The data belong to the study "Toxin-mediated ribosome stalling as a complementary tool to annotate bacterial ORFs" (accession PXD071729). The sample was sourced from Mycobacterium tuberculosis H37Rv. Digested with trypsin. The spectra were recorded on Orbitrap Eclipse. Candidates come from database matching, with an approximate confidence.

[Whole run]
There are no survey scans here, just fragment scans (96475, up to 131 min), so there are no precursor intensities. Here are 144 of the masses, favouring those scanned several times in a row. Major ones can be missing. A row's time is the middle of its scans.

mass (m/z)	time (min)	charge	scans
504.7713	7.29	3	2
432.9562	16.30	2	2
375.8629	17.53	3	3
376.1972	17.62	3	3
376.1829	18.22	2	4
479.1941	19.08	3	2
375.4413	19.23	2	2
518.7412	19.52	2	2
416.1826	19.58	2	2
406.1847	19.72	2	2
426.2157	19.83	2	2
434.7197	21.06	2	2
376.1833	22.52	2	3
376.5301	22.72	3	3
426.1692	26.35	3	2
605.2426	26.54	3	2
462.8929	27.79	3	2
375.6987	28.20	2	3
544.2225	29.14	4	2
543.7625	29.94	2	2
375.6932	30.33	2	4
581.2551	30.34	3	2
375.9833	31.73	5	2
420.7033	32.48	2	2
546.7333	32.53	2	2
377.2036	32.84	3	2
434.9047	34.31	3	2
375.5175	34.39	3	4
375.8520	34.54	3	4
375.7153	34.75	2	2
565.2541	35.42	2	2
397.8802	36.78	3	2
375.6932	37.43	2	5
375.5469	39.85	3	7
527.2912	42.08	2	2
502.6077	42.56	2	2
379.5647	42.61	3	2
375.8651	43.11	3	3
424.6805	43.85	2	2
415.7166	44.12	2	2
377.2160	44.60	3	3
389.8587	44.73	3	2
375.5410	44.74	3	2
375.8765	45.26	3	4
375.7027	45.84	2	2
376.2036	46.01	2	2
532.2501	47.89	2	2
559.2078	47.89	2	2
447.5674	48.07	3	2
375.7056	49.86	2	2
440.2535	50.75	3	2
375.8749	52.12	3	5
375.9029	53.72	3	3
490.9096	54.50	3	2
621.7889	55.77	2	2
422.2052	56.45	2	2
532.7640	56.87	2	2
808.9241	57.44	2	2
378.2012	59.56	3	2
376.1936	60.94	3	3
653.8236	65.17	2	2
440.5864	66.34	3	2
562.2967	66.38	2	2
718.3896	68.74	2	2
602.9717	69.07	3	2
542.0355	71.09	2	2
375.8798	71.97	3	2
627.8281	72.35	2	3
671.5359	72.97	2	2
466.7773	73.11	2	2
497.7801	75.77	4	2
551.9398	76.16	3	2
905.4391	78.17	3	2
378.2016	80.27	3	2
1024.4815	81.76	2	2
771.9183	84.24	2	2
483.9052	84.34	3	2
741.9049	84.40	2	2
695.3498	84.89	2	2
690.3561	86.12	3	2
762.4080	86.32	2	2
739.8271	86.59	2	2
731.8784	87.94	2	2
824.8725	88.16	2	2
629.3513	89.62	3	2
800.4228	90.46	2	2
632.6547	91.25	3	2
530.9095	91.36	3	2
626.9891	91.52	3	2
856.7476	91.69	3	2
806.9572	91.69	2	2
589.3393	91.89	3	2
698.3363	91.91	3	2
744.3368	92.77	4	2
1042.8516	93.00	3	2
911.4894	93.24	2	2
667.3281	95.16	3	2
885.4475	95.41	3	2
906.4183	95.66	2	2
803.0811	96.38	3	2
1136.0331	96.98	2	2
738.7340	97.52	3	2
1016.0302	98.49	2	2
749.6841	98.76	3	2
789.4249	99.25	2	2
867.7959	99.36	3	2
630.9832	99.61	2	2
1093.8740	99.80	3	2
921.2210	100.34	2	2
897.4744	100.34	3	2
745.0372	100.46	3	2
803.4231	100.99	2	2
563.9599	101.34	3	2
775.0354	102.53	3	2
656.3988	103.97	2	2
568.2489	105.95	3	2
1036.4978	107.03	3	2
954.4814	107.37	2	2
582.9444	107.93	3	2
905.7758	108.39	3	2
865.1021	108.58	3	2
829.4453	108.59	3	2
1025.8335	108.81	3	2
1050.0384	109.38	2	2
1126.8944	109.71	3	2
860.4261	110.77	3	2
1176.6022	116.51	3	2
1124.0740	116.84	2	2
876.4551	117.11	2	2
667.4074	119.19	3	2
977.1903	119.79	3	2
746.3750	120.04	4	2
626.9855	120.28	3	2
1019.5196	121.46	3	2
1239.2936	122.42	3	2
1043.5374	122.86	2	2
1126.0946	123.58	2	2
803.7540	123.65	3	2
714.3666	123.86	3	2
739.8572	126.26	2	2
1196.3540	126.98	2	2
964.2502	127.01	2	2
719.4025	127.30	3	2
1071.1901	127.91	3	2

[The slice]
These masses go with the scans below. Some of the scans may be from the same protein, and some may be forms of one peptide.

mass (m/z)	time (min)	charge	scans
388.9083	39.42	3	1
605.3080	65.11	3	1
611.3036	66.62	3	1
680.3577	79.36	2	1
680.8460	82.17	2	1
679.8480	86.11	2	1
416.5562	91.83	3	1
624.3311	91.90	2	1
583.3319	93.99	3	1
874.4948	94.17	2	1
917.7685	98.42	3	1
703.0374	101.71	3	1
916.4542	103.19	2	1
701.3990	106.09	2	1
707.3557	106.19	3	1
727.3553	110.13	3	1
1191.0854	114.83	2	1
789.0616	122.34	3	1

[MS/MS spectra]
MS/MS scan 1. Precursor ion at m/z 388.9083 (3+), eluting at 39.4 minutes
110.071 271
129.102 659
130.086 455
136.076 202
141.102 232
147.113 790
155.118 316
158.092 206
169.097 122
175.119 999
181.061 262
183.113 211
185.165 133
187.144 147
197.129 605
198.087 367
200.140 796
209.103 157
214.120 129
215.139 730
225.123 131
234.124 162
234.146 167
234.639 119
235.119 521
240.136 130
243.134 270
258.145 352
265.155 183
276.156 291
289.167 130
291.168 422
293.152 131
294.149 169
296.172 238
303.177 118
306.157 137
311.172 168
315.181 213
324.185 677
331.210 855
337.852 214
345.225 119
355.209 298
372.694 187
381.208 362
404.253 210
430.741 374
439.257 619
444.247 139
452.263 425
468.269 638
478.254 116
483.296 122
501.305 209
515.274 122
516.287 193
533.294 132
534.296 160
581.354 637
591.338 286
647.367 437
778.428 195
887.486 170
Annotated peaks: 110.071 is imm H, 129.102 is y1-H2O, 130.086 is y1-NH3, 147.113 is y1, 200.140 is y2-H2O, 355.209 is y3, 452.263 is y4, 483.296 is b5-H2O, 501.305 is b5
Rank 1: KTVTAVLPHAK
Confidence in the match: highly likely

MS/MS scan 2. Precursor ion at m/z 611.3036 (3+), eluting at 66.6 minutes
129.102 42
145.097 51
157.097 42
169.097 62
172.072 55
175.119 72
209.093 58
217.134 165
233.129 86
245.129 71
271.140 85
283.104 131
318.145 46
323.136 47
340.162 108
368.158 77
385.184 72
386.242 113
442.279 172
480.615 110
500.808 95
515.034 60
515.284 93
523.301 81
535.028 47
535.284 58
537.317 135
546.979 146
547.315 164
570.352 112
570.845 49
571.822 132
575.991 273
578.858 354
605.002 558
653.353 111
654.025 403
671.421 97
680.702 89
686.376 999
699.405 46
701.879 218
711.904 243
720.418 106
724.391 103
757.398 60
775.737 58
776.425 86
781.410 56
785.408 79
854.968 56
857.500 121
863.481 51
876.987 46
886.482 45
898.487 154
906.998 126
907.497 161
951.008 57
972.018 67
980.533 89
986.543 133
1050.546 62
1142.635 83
Annotated peaks: 175.119 is y1, 283.104 is b3-H2O, 442.279 is y4, 571.822 is y10(2+), 653.353 is y11(2+), 671.421 is y6, 701.879 is y12(2+), 757.398 is y13-H2O(2+), 857.500 is y7, 986.543 is y8, 1142.635 is y10
Rank 1: EGNEPYGVEWTKPVAR
Confidence in the match: almost certain

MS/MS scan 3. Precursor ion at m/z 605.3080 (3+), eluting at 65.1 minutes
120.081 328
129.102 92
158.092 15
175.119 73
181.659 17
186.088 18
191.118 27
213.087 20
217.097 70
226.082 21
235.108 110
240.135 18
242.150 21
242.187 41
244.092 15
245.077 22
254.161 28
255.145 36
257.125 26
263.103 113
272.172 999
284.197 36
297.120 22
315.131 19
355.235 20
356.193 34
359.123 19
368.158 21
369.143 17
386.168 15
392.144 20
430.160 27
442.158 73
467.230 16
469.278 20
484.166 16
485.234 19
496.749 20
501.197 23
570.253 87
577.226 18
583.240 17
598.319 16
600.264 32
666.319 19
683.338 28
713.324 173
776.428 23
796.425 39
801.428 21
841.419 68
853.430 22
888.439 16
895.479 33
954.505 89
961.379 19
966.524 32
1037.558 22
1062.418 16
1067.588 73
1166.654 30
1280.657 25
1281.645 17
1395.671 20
Annotated peaks: 120.081 is imm F, 158.092 is y1-NH3, 175.119 is y1, 186.088 is int NA, 213.087 is int PD, 226.082 is int EN-H2O, 235.108 is a2, 242.150 is int AAV, 242.187 is int IK, 244.092 is int EN, 245.077 is int DE, 254.161 is y2-H2O, 255.145 is y2-NH3, 257.125 is int NAA, 263.103 is b2, 272.172 is y2, 284.197 is int AVI, 297.120 is int ENA-H2O, 315.131 is int ENA, 355.235 is int AAVI, 356.193 is int NAAV, 359.123 is int DEN, 386.168 is int ENAA, 392.144 is b3, 430.160 is int DENA, 442.158 is int PDND, 577.226 is b5, 713.324 is y6, 841.419 is y7, 954.505 is y8, 1067.588 is y9, 1166.654 is y10
Rank 1: FDENAAVIIKPDNDPR
Confidence in the match: almost certain

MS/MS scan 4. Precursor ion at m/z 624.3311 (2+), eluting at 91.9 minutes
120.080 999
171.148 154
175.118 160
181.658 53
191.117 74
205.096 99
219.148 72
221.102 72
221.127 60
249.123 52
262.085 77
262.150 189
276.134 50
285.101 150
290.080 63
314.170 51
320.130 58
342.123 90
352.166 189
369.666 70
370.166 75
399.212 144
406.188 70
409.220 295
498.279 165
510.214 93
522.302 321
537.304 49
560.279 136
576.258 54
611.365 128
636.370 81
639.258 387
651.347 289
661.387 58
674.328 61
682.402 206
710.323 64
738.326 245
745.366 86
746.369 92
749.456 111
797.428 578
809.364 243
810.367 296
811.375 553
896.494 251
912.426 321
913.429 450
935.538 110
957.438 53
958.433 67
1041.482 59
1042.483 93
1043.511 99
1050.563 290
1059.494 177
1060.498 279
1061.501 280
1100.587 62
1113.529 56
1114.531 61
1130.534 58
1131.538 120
Annotated peaks: 120.080 is imm F, 175.118 is y1, 205.096 is b2, 262.150 is y2, 352.166 is b3, 399.212 is y3, 498.279 is y4, 611.365 is y5, 682.402 is y6, 797.428 is y7, 896.494 is y8, 1100.587 is y10
Rank 1: FGFVDALVHSR
Confidence in the match: almost certain
Another precursor seems to contribute: M(+15.99)HGPAEVAFTC(+57.02)ELFSR [z=3] - 285.101 is b2, 342.123 is b3, 409.220 is y3, 510.214 is b5, 522.302 is y4, 639.258 is b6, 651.347 is y5, 738.326 is b7, 809.364 is b8, 811.375 is y6, 912.426 is y7, 1059.494 is y8, 1130.534 is y9

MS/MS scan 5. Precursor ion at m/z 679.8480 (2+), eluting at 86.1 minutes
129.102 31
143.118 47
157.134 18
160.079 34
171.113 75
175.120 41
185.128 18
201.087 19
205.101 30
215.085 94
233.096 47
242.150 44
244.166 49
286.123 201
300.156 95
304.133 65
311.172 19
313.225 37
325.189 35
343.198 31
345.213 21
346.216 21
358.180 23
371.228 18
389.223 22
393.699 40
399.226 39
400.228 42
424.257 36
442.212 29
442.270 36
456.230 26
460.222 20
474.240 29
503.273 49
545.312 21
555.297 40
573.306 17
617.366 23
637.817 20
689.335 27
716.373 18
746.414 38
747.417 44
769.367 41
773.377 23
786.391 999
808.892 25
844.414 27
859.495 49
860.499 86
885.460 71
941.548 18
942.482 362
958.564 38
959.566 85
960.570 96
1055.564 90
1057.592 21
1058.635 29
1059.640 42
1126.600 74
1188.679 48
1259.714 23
Annotated peaks: 143.118 is int LG-CO, 157.134 is int AL-CO, 171.113 is int LG, 175.120 is y1, 185.128 is int AL, 201.087 is int EA, 205.101 is a2, 215.085 is b2-H2O, 233.096 is b2, 242.150 is int ALG, 286.123 is b3-H2O, 304.133 is b3, 311.172 is int GVPG, 343.198 is int TALG, 393.699 is y7(2+), 456.230 is b5-H2O, 474.240 is b5, 503.273 is y4, 545.312 is a6, 555.297 is b6-H2O, 573.306 is b6, 689.335 is y6, 769.367 is y7-NH3, 786.391 is y7, 885.460 is y8, 942.482 is y9, 1055.564 is y10, 1126.600 is y11
Rank 1: MTALGVPGEAWAR
Confidence in the match: almost certain

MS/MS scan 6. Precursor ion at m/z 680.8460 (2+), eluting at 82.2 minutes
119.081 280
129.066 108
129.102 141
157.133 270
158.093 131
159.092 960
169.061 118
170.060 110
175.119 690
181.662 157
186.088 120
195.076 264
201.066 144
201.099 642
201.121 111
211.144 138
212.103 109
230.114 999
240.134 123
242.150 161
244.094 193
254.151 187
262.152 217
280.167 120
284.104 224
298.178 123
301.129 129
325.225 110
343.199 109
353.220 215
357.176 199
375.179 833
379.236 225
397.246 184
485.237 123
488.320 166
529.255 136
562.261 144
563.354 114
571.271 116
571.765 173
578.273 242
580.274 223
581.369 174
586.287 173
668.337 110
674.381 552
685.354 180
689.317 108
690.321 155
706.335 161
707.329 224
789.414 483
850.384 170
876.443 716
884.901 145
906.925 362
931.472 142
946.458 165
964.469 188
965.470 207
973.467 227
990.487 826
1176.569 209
Annotated peaks: 157.133 is a2, 158.093 is y1-NH3, 159.092 is imm W, 175.119 is y1, 262.152 is y2, 488.320 is y4, 580.274 is y10-NH3(2+), 674.381 is y6, 789.414 is y7, 876.443 is y8, 973.467 is y9-NH3, 990.487 is y9, 1176.569 is y10
Rank 1: ALWNSN(+0.98)GELISR
Confidence in the match: almost certain

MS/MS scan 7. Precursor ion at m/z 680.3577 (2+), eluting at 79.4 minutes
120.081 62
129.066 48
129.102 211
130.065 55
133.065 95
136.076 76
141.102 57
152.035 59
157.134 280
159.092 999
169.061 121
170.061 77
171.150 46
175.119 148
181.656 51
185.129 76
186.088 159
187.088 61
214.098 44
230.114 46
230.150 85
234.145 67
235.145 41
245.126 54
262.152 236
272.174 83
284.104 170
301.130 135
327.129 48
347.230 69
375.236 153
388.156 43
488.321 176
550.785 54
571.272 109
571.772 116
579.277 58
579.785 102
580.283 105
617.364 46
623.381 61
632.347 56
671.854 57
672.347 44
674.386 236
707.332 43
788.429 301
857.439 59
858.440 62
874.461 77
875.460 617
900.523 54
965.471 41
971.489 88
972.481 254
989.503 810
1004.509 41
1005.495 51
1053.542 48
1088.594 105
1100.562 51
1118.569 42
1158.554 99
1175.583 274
Against scan 6, the neutral mass is about 0.98 Da lighter. The peaks in common include scan 6's y1, y2, y4 and y6. Moved by the same mass: scan 6's y7 to 788.429, y8 to 875.460, y9 to 989.503, y10 to 1175.583.
Annotated peaks: 157.134 is a2, 159.092 is imm W, 175.119 is y1, 185.129 is b2, 245.126 is y2-NH3, 262.152 is y2, 301.130 is int WN, 375.236 is y3, 488.321 is y4, 579.785 is y10-NH3(2+), 580.283 is y10-NH3(2+) 13C, 617.364 is y5, 674.386 is y6, 788.429 is y7, 858.440 is y8-NH3, 875.460 is y8, 971.489 is y9-H2O, 972.481 is y9-NH3, 989.503 is y9, 1158.554 is y10-NH3, 1175.583 is y10
Rank 1: ALWNSNGELISR
Confidence in the match: almost certain

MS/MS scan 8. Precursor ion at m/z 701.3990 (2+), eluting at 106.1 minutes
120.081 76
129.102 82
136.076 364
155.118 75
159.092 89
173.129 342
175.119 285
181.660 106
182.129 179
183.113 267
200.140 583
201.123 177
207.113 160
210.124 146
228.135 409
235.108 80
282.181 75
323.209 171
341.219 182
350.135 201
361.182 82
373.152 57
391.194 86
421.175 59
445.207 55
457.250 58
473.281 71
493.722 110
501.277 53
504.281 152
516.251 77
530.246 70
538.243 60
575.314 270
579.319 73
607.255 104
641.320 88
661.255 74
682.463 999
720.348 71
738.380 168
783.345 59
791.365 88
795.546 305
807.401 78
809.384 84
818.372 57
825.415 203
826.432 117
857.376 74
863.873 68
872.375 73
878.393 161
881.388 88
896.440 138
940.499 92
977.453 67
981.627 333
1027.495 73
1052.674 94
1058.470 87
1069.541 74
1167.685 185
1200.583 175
Annotated peaks: 136.076 is imm Y, 159.092 is imm W, 175.119 is y1, 207.113 is a2, 235.108 is b2, 350.135 is b3, 373.152 is int DAW, 421.175 is b4, 607.255 is b5, 682.463 is y6, 720.348 is b6, 795.546 is y7, 981.627 is y8, 1052.674 is y9, 1167.685 is y10
Rank 1: YADAWIPIVVVR
Confidence in the match: almost certain

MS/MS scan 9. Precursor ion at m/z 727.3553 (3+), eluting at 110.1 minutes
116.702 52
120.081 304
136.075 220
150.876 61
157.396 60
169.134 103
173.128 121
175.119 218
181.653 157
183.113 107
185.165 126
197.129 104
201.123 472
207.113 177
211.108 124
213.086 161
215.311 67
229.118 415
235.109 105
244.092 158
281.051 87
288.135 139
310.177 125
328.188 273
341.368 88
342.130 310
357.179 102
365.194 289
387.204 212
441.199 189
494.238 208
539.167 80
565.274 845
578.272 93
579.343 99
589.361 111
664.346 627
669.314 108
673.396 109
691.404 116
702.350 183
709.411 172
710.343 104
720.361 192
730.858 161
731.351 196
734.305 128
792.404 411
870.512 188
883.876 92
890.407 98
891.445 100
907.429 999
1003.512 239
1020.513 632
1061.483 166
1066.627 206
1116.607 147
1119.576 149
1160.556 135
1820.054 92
Annotated peaks: 120.081 is imm F, 175.119 is y1, 201.123 is a2, 207.113 is int FS-CO, 211.108 is b2-H2O, 213.086 is int PD, 229.118 is b2, 235.109 is int FS, 244.092 is int DQ, 310.177 is b3-H2O, 328.188 is b3, 342.130 is int PDE, 357.179 is int IDQ, 365.194 is y2, 441.199 is int PDEV, 494.238 is y3, 565.274 is y4, 664.346 is y5, 669.314 is int PDEVID, 702.350 is b7-H2O, 720.361 is b7, 730.858 is y12(2+), 792.404 is y6, 890.407 is y7-NH3, 907.429 is y7, 1020.513 is y8, 1061.483 is b10, 1119.576 is y9, 1160.556 is b11
Rank 1: EVVFSGTPDEVIDQVAEW(+3.99)R
Confidence in the match: highly likely

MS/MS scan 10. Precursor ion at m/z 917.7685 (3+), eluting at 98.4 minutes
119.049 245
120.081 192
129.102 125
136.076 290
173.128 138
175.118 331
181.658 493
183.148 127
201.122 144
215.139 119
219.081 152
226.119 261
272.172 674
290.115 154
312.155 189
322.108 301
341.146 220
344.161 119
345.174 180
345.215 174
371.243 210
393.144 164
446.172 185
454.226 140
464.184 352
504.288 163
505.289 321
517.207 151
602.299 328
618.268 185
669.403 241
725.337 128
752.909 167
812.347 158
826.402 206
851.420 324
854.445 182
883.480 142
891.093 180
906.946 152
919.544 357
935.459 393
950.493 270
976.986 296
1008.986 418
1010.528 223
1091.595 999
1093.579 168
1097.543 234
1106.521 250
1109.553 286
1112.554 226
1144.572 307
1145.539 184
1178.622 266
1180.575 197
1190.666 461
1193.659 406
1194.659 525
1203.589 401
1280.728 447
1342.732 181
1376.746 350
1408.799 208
Annotated peaks: 136.076 is imm Y, 175.118 is y1, 272.172 is y2, 290.115 is int M(+15.99)AA, 322.108 is b3, 371.243 is y3, 393.144 is b4, 446.172 is b5-H2O, 464.184 is b5, 517.207 is b6-H2O, 669.403 is y6, 906.946 is y16(2+), 919.544 is y8, 935.459 is y17(2+), 976.986 is y18-CH4SO(2+), 1008.986 is y18(2+), 1091.595 is y10, 1144.572 is y21(2+), 1190.666 is y11, 1376.746 is y12
Rank 1: SSM(+15.99)AAATVM(+15.99)GADSYWVGDHLNALVPR
Confidence in the match: almost certain

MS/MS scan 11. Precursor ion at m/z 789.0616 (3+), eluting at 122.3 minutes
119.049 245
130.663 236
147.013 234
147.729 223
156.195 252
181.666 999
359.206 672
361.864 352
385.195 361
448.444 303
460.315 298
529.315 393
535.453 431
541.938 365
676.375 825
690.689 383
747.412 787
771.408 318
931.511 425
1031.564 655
Annotated peaks: 359.206 is y3, 529.315 is y5, 676.375 is y6, 747.412 is y7, 1031.564 is y10
Rank 1: IDANYEPWTMLGNLAFGLPSR
Confidence in the match: highly likely

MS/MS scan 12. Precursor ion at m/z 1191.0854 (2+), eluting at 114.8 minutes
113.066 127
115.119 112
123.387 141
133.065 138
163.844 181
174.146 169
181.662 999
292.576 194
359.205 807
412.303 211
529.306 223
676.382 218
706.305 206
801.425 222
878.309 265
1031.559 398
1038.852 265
Compared with scan 11, this peptide measures about 15.99 Da heavier. The peaks in common include that scan's y3, y5, y6 and y10.
Annotated peaks: 359.205 is y3, 529.306 is y5, 676.382 is y6, 706.305 is b6, 1031.559 is y10
Rank 1: IDANYEPWTM(+15.99)LGNLAFGLPSR
Confidence in the match: highly likely

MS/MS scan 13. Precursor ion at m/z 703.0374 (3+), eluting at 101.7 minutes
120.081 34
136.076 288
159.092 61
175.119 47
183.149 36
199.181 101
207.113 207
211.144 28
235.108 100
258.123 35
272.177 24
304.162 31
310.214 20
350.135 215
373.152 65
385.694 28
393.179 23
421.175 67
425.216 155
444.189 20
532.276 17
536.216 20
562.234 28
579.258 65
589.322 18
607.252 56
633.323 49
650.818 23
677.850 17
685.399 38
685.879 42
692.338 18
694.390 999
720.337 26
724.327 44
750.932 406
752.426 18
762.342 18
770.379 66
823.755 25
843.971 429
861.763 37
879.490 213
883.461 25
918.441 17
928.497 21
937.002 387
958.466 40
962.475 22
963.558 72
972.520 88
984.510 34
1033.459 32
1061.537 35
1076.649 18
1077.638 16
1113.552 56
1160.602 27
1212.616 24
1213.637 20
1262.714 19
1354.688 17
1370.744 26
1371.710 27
Against scan 8, this peptide measures about 705.31 Da heavier. Shared peaks include scan 8's b2, b3, b4, b5, b6 and y1.
Annotated peaks: 136.076 is imm Y, 159.092 is imm W, 175.119 is y1, 183.149 is int IP-CO, 207.113 is a2, 211.144 is int IP, 235.108 is b2, 258.123 is int AW, 310.214 is int PIV, 350.135 is b3, 373.152 is int DAW, 393.179 is a4, 421.175 is b4, 425.216 is y3, 444.189 is int ADAW, 579.258 is a5, 589.322 is y10(2+), 607.252 is b5, 685.879 is y12-NH3(2+), 692.338 is a6, 694.390 is y12(2+), 720.337 is b6, 724.327 is y6, 750.932 is y13(2+), 843.971 is y14(2+), 879.490 is y15(2+), 928.497 is y16-NH3(2+), 937.002 is y16(2+), 962.475 is y8-NH3, 972.520 is y17(2+), 1061.537 is y9-NH3, 1160.602 is y10-NH3, 1370.744 is y12-NH3
Rank 1: YADAWIPIVVVRPSDYSR
Confidence in the match: almost certain

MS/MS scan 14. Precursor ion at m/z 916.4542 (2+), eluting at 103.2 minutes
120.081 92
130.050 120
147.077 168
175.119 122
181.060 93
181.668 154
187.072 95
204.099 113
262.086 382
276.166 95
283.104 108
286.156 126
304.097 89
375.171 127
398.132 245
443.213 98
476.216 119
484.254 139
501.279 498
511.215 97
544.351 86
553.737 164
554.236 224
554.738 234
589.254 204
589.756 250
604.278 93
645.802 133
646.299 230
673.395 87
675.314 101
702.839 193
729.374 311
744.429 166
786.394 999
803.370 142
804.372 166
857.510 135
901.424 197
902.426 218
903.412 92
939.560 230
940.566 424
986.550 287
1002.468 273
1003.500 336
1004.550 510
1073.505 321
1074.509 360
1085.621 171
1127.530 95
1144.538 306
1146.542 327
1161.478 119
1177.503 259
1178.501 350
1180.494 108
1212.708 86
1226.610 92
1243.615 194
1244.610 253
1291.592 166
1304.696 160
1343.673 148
The same neutral mass as scan 2, in a different charge state, but 37 min later. Shared peaks include that scan's y1, y7 and y8.
Annotated peaks: 175.119 is y1, 187.072 is b2, 283.104 is b3-H2O, 857.510 is y7, 986.550 is y8, 1085.621 is y9, 1161.478 is b10
Rank 1: EGNEPYGVEWTKPVAR
Confidence in the match: highly likely
Another precursor seems to contribute: NM(+15.99)ITGAAQMDGAILVVAATDGPMPQTR [z=3] - 262.086 is b2, 276.166 is y2, 375.171 is b3, 501.279 is y4, 604.278 is b6, 675.314 is b7, 729.374 is y6, 786.394 is y7, 901.424 is y8, 1002.468 is y9, 1073.505 is y10, 1177.503 is b12, 1243.615 is y12

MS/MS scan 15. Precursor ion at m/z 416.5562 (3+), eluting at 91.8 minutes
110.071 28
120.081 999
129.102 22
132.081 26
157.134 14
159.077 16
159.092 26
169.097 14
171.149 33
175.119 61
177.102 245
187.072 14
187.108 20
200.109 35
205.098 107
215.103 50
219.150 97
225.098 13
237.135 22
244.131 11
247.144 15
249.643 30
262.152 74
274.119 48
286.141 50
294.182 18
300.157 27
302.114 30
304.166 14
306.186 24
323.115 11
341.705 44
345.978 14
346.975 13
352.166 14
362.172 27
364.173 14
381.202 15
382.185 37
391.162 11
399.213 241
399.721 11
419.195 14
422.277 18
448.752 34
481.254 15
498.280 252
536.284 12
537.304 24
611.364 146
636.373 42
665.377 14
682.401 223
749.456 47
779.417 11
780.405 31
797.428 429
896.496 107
Same neutral mass as scan 4, at another charge and at about the same time. The peaks in common include that scan's y1, y2, y3, y4, y5, y6, y7 and y8.
Annotated peaks: 110.071 is imm H, 120.081 is imm F, 159.077 is int DA-CO, 175.119 is y1, 177.102 is a2, 187.072 is int DA, 187.108 is int VD-CO, 200.109 is y3(2+), 205.098 is b2, 215.103 is int VD, 219.150 is int FV-CO, 225.098 is int HS, 237.135 is int VH, 247.144 is int FV, 249.643 is y4(2+), 262.152 is y2, 286.141 is int VDA, 300.157 is int DAL, 304.166 is int GFV, 306.186 is y5(2+), 341.705 is y6(2+), 352.166 is b3, 362.172 is int FVD, 381.202 is y3-H2O, 382.185 is y3-NH3, 399.213 is y3, 419.195 is int GFVD, 448.752 is y8(2+), 481.254 is y4-NH3, 498.280 is y4, 611.364 is y5, 665.377 is y6-NH3, 682.401 is y6, 779.417 is y7-H2O, 780.405 is y7-NH3, 797.428 is y7, 896.496 is y8
Rank 1: FGFVDALVHSR
Confidence in the match: almost certain
Another precursor seems to contribute: VVDWLVDKFK [z=3] - 294.182 is y2, 422.277 is y3, 537.304 is y4, 636.373 is y5, 749.456 is y6

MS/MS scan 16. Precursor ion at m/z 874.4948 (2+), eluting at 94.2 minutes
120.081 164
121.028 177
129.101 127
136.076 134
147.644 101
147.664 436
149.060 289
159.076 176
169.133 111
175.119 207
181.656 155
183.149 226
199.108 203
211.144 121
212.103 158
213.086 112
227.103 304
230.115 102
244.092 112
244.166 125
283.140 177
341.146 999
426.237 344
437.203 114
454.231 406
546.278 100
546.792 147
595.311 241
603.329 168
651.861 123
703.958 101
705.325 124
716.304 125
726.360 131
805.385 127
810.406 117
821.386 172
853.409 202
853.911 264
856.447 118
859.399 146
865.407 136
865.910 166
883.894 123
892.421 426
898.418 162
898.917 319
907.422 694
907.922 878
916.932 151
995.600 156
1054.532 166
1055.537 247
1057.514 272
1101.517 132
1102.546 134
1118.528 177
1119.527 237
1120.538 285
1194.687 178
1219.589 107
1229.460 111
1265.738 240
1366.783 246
Annotated peaks: 175.119 is y1, 212.103 is b2, 283.140 is b3, 995.600 is y9, 1194.687 is y11, 1265.738 is y12, 1366.783 is y13
Rank 1: NPAVTAQAAATLHLLTR
Confidence in the match: highly likely

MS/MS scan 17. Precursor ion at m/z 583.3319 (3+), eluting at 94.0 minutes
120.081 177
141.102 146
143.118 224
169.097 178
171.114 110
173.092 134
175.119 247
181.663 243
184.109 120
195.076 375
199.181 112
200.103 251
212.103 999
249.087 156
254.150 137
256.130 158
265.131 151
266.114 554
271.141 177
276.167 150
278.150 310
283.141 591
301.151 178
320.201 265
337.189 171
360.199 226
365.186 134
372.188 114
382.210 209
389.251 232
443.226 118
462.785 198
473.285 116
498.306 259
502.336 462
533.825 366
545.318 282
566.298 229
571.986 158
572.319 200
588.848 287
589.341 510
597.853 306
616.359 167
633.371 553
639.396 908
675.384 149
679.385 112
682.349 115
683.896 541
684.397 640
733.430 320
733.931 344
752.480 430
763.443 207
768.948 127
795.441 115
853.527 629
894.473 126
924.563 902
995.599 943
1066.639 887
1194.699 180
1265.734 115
Same neutral mass as scan 16, in a different charge state and at about the same time. Recurring here: that scan's b2, b3, y1, y9, y11 and y12.
Annotated peaks: 141.102 is int PA-CO, 143.118 is int AV-CO, 169.097 is int PA, 171.114 is int AV, 173.092 is int TA, 175.119 is y1, 184.109 is a2, 195.076 is b2-NH3, 200.103 is int AQ, 212.103 is b2, 265.131 is b3-H2O, 266.114 is b3-NH3, 271.141 is int AQA, 276.167 is y2, 283.141 is b3, 301.151 is int TAQ, 320.201 is y5(2+), 365.186 is b4-NH3, 372.188 is int TAQA, 382.210 is b4, 389.251 is y3, 462.785 is y8(2+), 498.306 is y9(2+), 502.336 is y4, 533.825 is y10(2+), 545.318 is y16(3+), 588.848 is y11-H2O(2+), 589.341 is y11-NH3(2+), 597.853 is y11(2+), 633.371 is y12(2+), 639.396 is y5, 675.384 is y13-NH3(2+), 682.349 is b7, 683.896 is y13(2+), 684.397 is y13(2+) 13C, 733.430 is y14(2+), 733.931 is y14(2+) 13C, 752.480 is y6, 768.948 is y15(2+), 853.527 is y7, 924.563 is y8, 995.599 is y9, 1066.639 is y10, 1194.699 is y11, 1265.734 is y12
Rank 1: NPAVTAQAAATLHLLTR
Confidence in the match: almost certain

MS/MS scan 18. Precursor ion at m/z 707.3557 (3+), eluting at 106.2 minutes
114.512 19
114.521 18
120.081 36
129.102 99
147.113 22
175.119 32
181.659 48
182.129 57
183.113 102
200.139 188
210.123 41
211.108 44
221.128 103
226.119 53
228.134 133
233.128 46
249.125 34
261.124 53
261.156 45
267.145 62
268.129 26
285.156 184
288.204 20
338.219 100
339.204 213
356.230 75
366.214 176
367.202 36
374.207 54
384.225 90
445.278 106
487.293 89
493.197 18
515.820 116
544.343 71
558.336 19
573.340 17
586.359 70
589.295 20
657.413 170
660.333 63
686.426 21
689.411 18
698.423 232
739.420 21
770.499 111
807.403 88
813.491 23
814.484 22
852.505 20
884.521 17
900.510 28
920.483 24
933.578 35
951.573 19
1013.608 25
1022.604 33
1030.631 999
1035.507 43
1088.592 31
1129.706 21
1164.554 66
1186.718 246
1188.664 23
Annotated peaks: no assignments
Rank 1: no peptide assigned
Some peaks fit a peptide that may have been co-isolated: QVGVPYILVALNK [z=2] - 147.113 is y1, 228.134 is b2, 261.156 is y2, 285.156 is b3, 384.225 is b4, 445.278 is y4, 544.343 is y5, 933.578 is y8, 1030.631 is y9, 1129.706 is y10, 1186.718 is y11

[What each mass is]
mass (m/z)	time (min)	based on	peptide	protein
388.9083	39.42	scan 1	KTVTAVLPHAK	Rv2951c (or a close relative)
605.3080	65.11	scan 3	FDENAAVIIKPDNDPR	rplN
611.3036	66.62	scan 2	EGNEPYGVEWTKPVAR	Rv2951c (or a close relative)
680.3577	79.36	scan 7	ALWNSNGELISR	Rv2951c (or a close relative)
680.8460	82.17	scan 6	ALWNSN(+0.98)GELISR	Rv2951c (or a close relative)
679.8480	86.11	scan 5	MTALGVPGEAWAR	Rv2951c (or a close relative)
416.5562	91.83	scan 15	FGFVDALVHSR	Rv2951c (or a close relative)
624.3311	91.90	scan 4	FGFVDALVHSR	Rv2951c (or a close relative)
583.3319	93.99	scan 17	NPAVTAQAAATLHLLTR	Rv2951c (or a close relative)
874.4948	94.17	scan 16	NPAVTAQAAATLHLLTR	Rv2951c (or a close relative)
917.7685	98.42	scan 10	SSM(+15.99)AAATVM(+15.99)GADSYWVGDHLNALVPR	Rv2951c (or a close relative)
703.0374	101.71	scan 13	YADAWIPIVVVRPSDYSR	Rv2951c (or a close relative)
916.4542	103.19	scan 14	EGNEPYGVEWTKPVAR	Rv2951c (or a close relative)
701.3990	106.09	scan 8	YADAWIPIVVVR	Rv2951c (or a close relative)
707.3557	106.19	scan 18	unknown	-
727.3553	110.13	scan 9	EVVFSGTPDEVIDQVAEW(+3.99)R	Rv2951c (or a close relative)
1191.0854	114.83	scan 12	IDANYEPWTM(+15.99)LGNLAFGLPSR	Rv2951c (or a close relative)
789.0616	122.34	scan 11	IDANYEPWTMLGNLAFGLPSR	Rv2951c (or a close relative)

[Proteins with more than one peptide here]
- Scans 1, 2, 4, 5, 6, 7, 8, 9, 10, 11, 12, 13, 14, 15, 16 and 17: 11 peptides of Phthiodiolone/phenolphthiodiolone dimycocerosates ketoreductase (Rv2951c, P9WIB7). These scans cover residues 6-16, 25-50, 68-88, 102-118, 131-146, 156-167, 207-224, 271-283, 324-342 and 363-373 of its 381 residues. Each could also come from a close relative.